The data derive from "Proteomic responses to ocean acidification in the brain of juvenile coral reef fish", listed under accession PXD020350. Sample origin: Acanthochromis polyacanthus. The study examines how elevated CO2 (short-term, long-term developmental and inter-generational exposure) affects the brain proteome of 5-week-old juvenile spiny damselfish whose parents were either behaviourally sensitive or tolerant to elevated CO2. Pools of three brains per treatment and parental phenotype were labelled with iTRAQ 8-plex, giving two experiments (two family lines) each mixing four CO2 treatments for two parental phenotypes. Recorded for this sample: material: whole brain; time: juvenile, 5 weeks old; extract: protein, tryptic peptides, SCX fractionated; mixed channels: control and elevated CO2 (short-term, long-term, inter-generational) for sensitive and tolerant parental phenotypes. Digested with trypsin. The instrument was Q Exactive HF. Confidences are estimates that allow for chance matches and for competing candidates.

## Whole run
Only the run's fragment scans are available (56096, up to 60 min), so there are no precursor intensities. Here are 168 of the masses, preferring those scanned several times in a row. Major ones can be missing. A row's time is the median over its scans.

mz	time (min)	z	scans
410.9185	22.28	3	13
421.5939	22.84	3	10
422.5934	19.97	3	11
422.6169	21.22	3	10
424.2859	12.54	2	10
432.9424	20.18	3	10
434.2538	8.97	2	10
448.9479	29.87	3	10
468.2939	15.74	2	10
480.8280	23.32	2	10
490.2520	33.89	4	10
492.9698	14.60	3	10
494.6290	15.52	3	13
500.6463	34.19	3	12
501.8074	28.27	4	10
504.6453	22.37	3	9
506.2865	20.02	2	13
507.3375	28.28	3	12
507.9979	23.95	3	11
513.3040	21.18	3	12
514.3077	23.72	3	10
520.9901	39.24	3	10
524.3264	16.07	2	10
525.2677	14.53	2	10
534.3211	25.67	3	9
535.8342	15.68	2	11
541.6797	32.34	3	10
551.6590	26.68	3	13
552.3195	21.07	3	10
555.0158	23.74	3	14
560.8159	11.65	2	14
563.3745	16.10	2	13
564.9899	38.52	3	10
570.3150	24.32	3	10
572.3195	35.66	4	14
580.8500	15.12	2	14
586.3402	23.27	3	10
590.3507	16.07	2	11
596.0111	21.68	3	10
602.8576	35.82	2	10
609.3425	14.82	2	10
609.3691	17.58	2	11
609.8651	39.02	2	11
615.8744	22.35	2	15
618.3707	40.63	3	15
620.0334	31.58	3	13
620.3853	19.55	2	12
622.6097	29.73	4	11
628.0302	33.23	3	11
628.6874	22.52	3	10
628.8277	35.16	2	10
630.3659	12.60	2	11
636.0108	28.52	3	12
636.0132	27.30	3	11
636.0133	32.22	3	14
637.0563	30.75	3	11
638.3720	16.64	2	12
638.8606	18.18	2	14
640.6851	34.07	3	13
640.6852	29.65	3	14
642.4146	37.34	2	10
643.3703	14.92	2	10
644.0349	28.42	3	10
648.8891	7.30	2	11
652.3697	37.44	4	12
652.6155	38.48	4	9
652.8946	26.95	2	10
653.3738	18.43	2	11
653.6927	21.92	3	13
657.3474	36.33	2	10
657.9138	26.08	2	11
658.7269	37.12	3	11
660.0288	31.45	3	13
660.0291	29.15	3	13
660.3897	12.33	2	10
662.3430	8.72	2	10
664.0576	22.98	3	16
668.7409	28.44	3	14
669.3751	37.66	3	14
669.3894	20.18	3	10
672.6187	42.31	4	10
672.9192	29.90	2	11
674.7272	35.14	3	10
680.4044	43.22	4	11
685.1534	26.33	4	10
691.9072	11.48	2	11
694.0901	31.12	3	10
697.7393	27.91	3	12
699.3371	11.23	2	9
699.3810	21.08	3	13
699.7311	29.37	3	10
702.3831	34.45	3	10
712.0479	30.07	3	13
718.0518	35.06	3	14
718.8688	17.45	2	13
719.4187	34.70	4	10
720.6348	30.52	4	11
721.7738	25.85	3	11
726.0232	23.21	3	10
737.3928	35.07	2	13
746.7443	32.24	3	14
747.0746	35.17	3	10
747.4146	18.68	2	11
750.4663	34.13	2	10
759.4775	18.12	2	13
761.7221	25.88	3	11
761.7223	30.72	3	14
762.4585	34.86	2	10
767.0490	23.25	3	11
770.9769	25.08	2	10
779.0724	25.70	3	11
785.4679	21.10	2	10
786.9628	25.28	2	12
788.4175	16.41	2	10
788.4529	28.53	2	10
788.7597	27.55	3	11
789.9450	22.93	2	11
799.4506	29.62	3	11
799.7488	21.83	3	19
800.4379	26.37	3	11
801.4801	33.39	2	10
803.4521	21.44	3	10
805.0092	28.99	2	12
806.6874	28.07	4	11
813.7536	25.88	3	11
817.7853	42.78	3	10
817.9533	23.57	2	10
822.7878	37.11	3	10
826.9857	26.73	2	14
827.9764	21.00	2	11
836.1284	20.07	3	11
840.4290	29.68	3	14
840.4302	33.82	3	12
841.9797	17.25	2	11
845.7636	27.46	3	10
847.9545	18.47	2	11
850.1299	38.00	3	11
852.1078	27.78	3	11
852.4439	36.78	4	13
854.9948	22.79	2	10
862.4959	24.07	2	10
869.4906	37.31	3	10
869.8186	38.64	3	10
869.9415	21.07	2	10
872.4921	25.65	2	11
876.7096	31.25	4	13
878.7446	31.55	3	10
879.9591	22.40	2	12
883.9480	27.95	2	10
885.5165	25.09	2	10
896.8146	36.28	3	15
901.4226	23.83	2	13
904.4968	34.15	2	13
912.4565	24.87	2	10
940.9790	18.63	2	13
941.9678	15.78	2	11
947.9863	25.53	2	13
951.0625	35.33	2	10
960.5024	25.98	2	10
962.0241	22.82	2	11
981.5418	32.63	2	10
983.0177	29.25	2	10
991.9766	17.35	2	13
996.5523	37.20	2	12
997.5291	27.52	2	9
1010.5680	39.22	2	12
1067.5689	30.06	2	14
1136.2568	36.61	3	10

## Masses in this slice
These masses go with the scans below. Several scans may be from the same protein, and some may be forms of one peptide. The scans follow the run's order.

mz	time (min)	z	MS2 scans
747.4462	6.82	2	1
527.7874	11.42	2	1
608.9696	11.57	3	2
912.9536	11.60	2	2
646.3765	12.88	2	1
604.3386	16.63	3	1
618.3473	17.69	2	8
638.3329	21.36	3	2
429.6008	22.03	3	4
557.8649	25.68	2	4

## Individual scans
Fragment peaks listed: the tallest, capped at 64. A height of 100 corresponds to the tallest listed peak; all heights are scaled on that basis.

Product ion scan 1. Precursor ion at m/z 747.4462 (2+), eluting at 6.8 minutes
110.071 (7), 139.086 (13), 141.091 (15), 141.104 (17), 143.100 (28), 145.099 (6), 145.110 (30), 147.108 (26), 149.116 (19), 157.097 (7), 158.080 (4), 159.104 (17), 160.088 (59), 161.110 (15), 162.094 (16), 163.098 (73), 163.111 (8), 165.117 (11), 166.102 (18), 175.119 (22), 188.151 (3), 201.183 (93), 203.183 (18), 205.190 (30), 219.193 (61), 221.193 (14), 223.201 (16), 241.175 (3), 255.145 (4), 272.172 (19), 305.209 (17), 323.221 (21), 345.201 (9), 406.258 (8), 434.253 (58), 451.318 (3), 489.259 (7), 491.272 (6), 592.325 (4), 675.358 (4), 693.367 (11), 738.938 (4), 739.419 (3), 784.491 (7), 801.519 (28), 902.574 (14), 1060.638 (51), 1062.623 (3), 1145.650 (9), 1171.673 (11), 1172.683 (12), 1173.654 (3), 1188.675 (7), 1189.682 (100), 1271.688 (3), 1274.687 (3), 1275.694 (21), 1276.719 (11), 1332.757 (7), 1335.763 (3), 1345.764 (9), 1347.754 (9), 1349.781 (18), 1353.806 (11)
Leading candidate: (+304.21)-EGTTPK(+304.21)PR, probability 0.99
Ions assigned:
| m/z | ion |
|---|---|
| 175.12 | y1 |
| 272.17 | y2 |
| 801.52 | y4 |
| 902.57 | y5 |
| 1060.64 | y7 |
| 434.25 | b1 |
| 491.27 | b2 |
| 592.33 | b3 |
| 693.37 | b4 |
| 255.15 | y2-NH3 |
| 784.49 | y4-NH3 |
| 675.36 | b4-H2O |
| 406.26 | a1 |
| 738.94 | p-NH3++ |
| 305.21 | tag ion |

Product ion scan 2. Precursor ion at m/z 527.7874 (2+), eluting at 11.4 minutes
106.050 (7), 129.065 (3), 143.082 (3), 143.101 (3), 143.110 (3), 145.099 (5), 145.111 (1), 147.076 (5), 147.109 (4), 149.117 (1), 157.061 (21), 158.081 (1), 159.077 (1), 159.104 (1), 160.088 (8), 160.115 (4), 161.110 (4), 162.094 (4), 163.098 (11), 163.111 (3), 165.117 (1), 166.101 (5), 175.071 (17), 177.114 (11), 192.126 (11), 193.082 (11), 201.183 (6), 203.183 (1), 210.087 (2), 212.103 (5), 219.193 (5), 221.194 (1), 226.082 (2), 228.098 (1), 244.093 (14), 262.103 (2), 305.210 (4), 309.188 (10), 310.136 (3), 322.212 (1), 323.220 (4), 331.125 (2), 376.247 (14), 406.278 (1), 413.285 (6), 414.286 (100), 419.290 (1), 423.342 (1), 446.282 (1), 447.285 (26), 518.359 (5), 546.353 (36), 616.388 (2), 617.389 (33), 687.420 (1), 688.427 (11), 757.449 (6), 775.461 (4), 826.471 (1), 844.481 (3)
Leading candidate: (+304.21)-AAVAASSSS, probability 0.99
Ions assigned:
| m/z | ion |
|---|---|
| 106.05 | y1 |
| 193.08 | y2 |
| 376.25 | b1 |
| 447.29 | b2 |
| 546.35 | b3 |
| 617.39 | b4 |
| 688.43 | b5 |
| 775.46 | b6 |
| 175.07 | y2-H2O |
| 262.10 | y3-H2O |
| 757.45 | b6-H2O |
| 844.48 | b7-H2O |
| 419.29 | a2 |
| 518.36 | a3 |
| 305.21 | tag ion |

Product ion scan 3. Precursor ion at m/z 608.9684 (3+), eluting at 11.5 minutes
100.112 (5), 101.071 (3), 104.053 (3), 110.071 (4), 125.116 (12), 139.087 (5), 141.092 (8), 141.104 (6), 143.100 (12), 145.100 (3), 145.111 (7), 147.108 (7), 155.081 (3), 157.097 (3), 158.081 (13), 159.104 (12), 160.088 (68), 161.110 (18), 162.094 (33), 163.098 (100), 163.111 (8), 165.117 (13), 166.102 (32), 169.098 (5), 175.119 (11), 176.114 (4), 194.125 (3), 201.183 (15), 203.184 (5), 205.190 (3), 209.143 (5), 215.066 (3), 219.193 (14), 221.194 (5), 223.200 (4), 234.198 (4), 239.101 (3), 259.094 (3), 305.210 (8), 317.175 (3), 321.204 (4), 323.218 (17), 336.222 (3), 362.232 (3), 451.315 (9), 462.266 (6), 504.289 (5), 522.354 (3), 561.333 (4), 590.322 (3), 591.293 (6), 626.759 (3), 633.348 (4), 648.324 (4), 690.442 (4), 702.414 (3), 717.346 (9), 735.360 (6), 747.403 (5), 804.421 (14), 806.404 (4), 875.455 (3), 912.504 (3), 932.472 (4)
Leading candidate: (+304.21)-GGGDGSASGAGGEVSTVR, probability 0.90
Ions assigned:
| m/z | ion |
|---|---|
| 175.12 | y1 |
| 462.27 | y4 |
| 561.33 | y5 |
| 747.40 | y7 |
| 804.42 | y8 |
| 875.46 | y9 |
| 932.47 | y10 |
| 362.23 | b1 |
| 591.29 | b4 |
| 648.32 | b5 |
| 735.36 | b6 |
| 806.40 | b7 |
| 717.35 | b6-H2O |
| 305.21 | tag ion |

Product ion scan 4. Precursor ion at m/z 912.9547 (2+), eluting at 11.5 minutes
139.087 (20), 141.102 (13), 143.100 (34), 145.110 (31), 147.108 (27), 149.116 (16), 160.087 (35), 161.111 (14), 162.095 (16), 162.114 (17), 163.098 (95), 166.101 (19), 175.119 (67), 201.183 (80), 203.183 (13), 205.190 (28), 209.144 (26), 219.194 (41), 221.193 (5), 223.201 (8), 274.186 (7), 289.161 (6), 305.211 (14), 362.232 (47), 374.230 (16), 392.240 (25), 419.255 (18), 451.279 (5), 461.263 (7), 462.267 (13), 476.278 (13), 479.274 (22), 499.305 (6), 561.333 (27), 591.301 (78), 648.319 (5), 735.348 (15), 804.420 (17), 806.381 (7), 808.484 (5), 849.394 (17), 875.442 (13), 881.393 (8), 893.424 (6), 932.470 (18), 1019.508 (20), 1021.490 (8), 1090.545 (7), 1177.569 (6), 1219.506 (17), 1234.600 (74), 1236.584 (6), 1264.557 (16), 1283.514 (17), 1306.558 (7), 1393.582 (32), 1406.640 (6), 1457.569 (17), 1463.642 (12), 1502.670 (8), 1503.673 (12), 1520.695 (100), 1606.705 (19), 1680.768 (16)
The same neutral mass as scan 3, at another charge and at about the same time. The peaks in common include that scan's b5, b6, y1, y4, y5, y8, y9 and y10.
Leading candidate: (+304.21)-GGGDGSASGAGGEVSTVR, probability 0.99
Ions assigned:
| m/z | ion |
|---|---|
| 175.12 | y1 |
| 274.19 | y2 |
| 462.27 | y4 |
| 561.33 | y5 |
| 804.42 | y8 |
| 875.44 | y9 |
| 932.47 | y10 |
| 1019.51 | y11 |
| 1090.55 | y12 |
| 1177.57 | y13 |
| 1234.60 | y14 |
| 1406.64 | y16 |
| 362.23 | b1 |
| 419.26 | b2 |
| 476.28 | b3 |
| 591.30 | b4 |
| 648.32 | b5 |
| 735.35 | b6 |
| 806.38 | b7 |
| 893.42 | b8 |
| 1021.49 | b10 |
| 1264.56 | b13 |
| 305.21 | tag ion |

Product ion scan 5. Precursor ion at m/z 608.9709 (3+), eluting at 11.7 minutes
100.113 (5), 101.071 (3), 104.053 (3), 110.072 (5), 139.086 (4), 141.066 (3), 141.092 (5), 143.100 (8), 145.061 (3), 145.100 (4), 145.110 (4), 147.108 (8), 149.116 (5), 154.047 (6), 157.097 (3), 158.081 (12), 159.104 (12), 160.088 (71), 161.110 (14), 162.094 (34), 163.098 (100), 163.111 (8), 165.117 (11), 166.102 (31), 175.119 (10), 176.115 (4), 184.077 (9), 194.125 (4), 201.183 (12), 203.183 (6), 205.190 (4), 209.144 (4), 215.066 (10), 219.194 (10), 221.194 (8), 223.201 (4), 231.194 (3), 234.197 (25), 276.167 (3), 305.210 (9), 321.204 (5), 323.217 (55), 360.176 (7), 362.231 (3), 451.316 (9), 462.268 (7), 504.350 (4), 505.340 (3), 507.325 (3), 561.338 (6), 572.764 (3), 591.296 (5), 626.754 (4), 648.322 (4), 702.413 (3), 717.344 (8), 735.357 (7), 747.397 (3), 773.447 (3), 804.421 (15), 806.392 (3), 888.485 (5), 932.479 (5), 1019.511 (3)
The same neutral mass as scan 4, in a different charge state and at about the same time. Recurring here: that scan's b6, b7, y1, y4, y5, y8, y10 and y11.
Leading candidate: (+304.21)-GGGDGSASGAGGEVSTVR, probability 0.90
Ions assigned:
| m/z | ion |
|---|---|
| 175.12 | y1 |
| 462.27 | y4 |
| 561.34 | y5 |
| 747.40 | y7 |
| 804.42 | y8 |
| 932.48 | y10 |
| 1019.51 | y11 |
| 362.23 | b1 |
| 591.30 | b4 |
| 648.32 | b5 |
| 735.36 | b6 |
| 806.39 | b7 |
| 717.34 | b6-H2O |
| 305.21 | tag ion |

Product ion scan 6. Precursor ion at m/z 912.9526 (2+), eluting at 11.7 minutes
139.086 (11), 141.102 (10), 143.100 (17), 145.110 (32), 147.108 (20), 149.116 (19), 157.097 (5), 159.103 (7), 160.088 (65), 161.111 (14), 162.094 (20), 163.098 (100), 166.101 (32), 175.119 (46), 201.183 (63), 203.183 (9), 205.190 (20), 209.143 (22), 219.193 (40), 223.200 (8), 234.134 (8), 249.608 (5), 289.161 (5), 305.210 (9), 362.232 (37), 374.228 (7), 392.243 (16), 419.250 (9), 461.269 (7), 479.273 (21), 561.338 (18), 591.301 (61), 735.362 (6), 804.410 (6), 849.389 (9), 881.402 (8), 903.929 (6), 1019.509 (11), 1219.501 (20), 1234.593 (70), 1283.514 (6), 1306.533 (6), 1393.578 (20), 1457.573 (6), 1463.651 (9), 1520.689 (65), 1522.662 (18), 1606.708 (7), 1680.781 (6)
Same neutral mass as scan 5, in a different charge state and at about the same time. Shared peaks include scan 5's b1, b4, b6, y1, y5, y8 and y11.
Leading candidate: (+304.21)-GGGDGSASGAGGEVSTVR, probability 0.90
Ions assigned:
| m/z | ion |
|---|---|
| 175.12 | y1 |
| 561.34 | y5 |
| 804.41 | y8 |
| 1019.51 | y11 |
| 1234.59 | y14 |
| 1463.65 | y17 |
| 362.23 | b1 |
| 419.25 | b2 |
| 591.30 | b4 |
| 735.36 | b6 |
| 903.93 | p-H2O++ |
| 305.21 | tag ion |

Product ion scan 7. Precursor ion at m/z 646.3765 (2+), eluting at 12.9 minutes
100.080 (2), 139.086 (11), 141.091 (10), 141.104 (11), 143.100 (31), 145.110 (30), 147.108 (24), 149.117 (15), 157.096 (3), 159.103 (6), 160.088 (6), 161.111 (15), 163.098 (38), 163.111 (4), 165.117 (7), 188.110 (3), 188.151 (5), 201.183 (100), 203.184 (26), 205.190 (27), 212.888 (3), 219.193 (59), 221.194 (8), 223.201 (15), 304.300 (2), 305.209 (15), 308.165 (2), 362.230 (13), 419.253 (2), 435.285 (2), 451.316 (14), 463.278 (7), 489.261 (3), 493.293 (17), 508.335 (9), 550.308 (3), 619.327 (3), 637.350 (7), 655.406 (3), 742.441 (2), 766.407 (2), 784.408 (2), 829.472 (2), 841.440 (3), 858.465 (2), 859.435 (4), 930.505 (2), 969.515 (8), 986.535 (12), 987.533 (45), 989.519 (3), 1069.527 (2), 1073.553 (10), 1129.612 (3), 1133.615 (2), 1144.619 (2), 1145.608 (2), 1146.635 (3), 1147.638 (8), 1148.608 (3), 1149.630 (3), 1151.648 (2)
Leading candidate: (+304.21)-GTSSFGK(+304.21), probability 0.90
Ions assigned:
| m/z | ion |
|---|---|
| 451.32 | y1 |
| 508.34 | y2 |
| 655.41 | y3 |
| 742.44 | y4 |
| 829.47 | y5 |
| 930.51 | y6 |
| 362.23 | b1 |
| 463.28 | b2 |
| 550.31 | b3 |
| 637.35 | b4 |
| 784.41 | b5 |
| 841.44 | b6 |
| 619.33 | b4-H2O |
| 766.41 | b5-H2O |
| 435.29 | a2 |
| 305.21 | tag ion |

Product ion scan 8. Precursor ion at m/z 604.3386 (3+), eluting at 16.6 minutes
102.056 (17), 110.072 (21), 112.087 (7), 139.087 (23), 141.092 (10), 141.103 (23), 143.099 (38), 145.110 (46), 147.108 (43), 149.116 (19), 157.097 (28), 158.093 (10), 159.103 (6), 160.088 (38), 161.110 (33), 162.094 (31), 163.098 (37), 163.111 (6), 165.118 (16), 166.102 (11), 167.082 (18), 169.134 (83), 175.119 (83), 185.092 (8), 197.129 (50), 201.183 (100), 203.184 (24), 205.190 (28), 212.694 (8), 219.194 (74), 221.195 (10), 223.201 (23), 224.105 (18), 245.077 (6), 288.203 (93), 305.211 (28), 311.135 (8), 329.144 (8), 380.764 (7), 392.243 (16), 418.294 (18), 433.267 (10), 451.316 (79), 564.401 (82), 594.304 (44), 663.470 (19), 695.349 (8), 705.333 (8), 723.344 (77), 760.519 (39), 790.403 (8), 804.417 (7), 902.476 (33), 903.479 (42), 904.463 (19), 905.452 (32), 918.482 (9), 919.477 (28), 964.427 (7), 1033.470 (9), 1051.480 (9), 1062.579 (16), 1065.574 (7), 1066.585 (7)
Leading candidate: (+304.21)-LHM(+15.99)M(+15.99)SDPVLK(+304.21), probability 0.99
Ions assigned:
| m/z | ion |
|---|---|
| 451.32 | y1 |
| 564.40 | y2 |
| 663.47 | y3 |
| 760.52 | y4 |
| 380.76 | y4++ |
| 418.29 | b1 |
| 1051.48 | b6 |
| 1033.47 | b6-H2O |
| 110.07 | immonium H |
| 305.21 | tag ion |

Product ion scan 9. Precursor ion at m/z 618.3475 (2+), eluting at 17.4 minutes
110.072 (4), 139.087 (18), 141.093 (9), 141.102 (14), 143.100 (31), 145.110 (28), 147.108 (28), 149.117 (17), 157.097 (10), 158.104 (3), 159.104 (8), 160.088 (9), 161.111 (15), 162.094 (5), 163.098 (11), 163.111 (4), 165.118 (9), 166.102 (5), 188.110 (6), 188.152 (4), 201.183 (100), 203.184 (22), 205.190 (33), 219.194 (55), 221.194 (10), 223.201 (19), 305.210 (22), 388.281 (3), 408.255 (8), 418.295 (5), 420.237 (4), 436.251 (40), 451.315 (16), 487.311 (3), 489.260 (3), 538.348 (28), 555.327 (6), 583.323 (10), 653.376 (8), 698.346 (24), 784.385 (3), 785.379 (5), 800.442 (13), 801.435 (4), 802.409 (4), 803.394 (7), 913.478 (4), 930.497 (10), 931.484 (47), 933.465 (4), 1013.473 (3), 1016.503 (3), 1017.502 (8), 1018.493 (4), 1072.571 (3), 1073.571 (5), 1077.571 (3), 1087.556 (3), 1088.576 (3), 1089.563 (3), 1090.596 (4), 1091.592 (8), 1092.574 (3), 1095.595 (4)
Leading candidate: none found

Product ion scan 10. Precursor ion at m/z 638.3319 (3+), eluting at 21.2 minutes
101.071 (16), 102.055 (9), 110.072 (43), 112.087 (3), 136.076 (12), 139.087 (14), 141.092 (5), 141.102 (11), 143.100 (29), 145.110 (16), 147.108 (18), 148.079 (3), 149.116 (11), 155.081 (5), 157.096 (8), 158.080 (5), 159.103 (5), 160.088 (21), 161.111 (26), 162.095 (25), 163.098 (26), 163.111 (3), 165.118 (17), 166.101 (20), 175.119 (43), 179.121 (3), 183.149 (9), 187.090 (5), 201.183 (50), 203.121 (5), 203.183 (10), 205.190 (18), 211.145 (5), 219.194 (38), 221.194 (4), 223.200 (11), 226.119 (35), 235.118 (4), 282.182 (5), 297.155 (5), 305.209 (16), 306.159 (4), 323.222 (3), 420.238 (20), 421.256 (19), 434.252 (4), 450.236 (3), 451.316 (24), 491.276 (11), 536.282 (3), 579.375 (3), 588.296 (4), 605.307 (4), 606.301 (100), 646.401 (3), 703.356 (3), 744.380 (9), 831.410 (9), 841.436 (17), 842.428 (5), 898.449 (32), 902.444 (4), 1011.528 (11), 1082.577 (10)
Leading candidate: (+304.21)-DADPQALGPHADVFR, probability 0.99
Ions assigned:
| m/z | ion |
|---|---|
| 175.12 | y1 |
| 421.26 | y3 |
| 536.28 | y4 |
| 744.38 | y6 |
| 841.44 | y7 |
| 898.45 | y8 |
| 1011.53 | y9 |
| 1082.58 | y10 |
| 420.24 | b1 |
| 491.28 | b2 |
| 606.30 | b3 |
| 703.36 | b4 |
| 831.41 | b5 |
| 902.44 | b6 |
| 588.30 | b3-H2O |
| 297.16 | internal PQA |
| 101.07 | immonium Q |
| 110.07 | immonium H |
| 112.09 | immonium R-NH3 |

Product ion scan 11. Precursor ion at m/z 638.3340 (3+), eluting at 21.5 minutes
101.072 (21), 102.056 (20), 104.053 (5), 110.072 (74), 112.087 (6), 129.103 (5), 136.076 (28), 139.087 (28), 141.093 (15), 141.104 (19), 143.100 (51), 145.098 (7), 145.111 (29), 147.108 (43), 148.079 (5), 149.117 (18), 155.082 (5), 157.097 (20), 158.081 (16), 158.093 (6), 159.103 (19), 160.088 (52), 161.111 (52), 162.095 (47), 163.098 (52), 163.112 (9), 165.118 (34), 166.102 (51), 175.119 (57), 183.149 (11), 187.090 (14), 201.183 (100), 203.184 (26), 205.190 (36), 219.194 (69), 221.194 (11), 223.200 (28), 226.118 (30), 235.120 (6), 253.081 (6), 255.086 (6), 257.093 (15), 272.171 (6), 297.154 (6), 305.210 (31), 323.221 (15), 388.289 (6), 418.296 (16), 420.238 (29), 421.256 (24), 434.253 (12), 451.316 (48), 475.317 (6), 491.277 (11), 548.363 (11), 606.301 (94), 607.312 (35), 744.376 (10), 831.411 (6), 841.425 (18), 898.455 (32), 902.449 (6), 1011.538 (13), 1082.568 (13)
The same precursor as scan 10 and at about the same time. The peaks in common include that scan's b6, y1, y3, y6, y7, y8, y9 and y10.
Leading candidate: (+304.21)-DADPQALGPHADVFR, probability 0.99
Ions assigned:
| m/z | ion |
|---|---|
| 175.12 | y1 |
| 421.26 | y3 |
| 607.31 | y5 |
| 744.38 | y6 |
| 841.43 | y7 |
| 898.46 | y8 |
| 1011.54 | y9 |
| 1082.57 | y10 |
| 420.24 | b1 |
| 491.28 | b2 |
| 606.30 | b3 |
| 831.41 | b5 |
| 902.45 | b6 |
| 158.09 | y1-NH3 |
| 297.15 | internal PQA |
| 101.07 | immonium Q |
| 110.07 | immonium H |
| 112.09 | immonium R-NH3 |
| 305.21 | tag ion |

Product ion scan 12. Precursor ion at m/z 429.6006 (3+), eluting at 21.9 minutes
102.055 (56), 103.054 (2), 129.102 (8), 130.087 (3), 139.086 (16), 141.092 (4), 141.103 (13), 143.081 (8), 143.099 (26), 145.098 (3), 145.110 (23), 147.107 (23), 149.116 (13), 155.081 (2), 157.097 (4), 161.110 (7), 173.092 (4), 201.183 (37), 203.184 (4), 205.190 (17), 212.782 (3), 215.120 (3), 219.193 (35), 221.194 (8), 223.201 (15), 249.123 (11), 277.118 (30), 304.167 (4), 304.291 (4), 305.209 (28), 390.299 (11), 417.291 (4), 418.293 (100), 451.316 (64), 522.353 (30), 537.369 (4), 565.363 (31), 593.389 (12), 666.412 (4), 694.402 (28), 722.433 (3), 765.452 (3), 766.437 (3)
Leading candidate: not identified

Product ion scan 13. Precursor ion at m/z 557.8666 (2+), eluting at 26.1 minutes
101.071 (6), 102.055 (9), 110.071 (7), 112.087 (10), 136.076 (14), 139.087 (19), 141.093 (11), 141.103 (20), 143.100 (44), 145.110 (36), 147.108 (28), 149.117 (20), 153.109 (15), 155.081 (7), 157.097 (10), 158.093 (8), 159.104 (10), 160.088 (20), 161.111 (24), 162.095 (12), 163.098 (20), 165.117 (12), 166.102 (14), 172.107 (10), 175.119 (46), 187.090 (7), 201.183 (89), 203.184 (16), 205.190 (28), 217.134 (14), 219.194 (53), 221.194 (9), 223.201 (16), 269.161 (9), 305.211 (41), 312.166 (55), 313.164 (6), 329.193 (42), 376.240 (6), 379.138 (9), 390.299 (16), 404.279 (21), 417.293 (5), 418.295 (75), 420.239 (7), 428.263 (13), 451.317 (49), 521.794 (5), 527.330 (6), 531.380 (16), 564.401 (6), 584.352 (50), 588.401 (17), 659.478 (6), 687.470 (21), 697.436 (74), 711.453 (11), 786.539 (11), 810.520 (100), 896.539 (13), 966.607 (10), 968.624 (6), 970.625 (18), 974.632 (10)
Leading candidate: (+304.21)-LLGVVPGR, probability 0.99
Ions assigned:
| m/z | ion |
|---|---|
| 175.12 | y1 |
| 329.19 | y3 |
| 428.26 | y4 |
| 527.33 | y5 |
| 584.35 | y6 |
| 697.44 | y7 |
| 418.30 | b1 |
| 531.38 | b2 |
| 588.40 | b3 |
| 687.47 | b4 |
| 786.54 | b5 |
| 158.09 | y1-NH3 |
| 312.17 | y3-NH3 |
| 390.30 | a1 |
| 659.48 | a4 |
| 112.09 | immonium R-NH3 |
| 305.21 | tag ion |

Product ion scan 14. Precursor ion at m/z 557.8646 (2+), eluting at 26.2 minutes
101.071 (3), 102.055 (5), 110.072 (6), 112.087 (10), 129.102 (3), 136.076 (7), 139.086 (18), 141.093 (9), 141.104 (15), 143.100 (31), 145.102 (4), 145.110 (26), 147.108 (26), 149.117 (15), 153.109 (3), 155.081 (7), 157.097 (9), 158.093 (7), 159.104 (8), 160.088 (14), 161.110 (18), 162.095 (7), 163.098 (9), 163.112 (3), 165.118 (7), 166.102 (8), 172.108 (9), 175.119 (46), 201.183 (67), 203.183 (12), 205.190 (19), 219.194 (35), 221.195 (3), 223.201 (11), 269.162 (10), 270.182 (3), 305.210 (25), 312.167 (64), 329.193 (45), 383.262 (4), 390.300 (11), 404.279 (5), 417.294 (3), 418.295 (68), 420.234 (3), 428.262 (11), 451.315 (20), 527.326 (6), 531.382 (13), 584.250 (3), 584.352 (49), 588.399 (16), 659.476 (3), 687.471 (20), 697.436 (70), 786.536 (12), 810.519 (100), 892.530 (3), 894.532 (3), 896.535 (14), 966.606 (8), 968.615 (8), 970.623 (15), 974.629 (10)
The same precursor as scan 13 and at about the same time. Recurring here: that scan's b4, b5, y1, y3, y4, y5, y6 and y7.
Leading candidate: (+304.21)-LLGVVPGR, probability 0.99
Ions assigned:
| m/z | ion |
|---|---|
| 175.12 | y1 |
| 329.19 | y3 |
| 428.26 | y4 |
| 527.33 | y5 |
| 584.35 | y6 |
| 697.44 | y7 |
| 418.30 | b1 |
| 531.38 | b2 |
| 588.40 | b3 |
| 687.47 | b4 |
| 786.54 | b5 |
| 158.09 | y1-NH3 |
| 312.17 | y3-NH3 |
| 390.30 | a1 |
| 659.48 | a4 |
| 270.18 | internal LGV |
| 112.09 | immonium R-NH3 |

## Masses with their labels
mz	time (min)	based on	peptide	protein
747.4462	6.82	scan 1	(+304.21)-EGTTPK(+304.21)PR	Ribosomal protein L37 (A0A3Q1FTC2)
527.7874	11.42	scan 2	(+304.21)-AAVAASSSS	Ribosomal protein L37 (A0A3Q1FTC2)
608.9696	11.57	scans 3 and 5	(+304.21)-GGGDGSASGAGGEVSTVR	Immunoglobulin superfamily, member 8 (A0A3Q1FFY7)
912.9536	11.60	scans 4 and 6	(+304.21)-GGGDGSASGAGGEVSTVR	Immunoglobulin superfamily, member 8 (A0A3Q1FFY7)
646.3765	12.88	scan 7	(+304.21)-GTSSFGK(+304.21)	Ribosomal protein L37 (A0A3Q1FTC2)
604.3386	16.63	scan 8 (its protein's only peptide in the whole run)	(+304.21)-LHM(+15.99)M(+15.99)SDPVLK(+304.21)	APC membrane recruitment protein 1 (A0A3Q1EAY2) (rests on one peptide)
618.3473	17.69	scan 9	not assigned	-
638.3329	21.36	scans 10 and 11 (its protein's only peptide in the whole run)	(+304.21)-DADPQALGPHADVFR	Scm polycomb group protein like 4 (A0A3Q1GWH1) (rests on one peptide)
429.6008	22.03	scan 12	not assigned	-
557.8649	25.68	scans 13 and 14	(+304.21)-LLGVVPGR	Immunoglobulin superfamily, member 8 (A0A3Q1FFY7)

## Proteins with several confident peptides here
- Scans 1, 2 and 7: 3 peptides of Ribosomal protein L37 (A0A3Q1FTC2). These scans cover residues 4-10, 80-87 and 89-97 of its 97 residues.
- Scans 3, 4, 5, 6, 13 and 14: 2 peptides of Immunoglobulin superfamily, member 8 (A0A3Q1FFY7). These scans cover residues 194-211 and 219-226 of its 633 residues.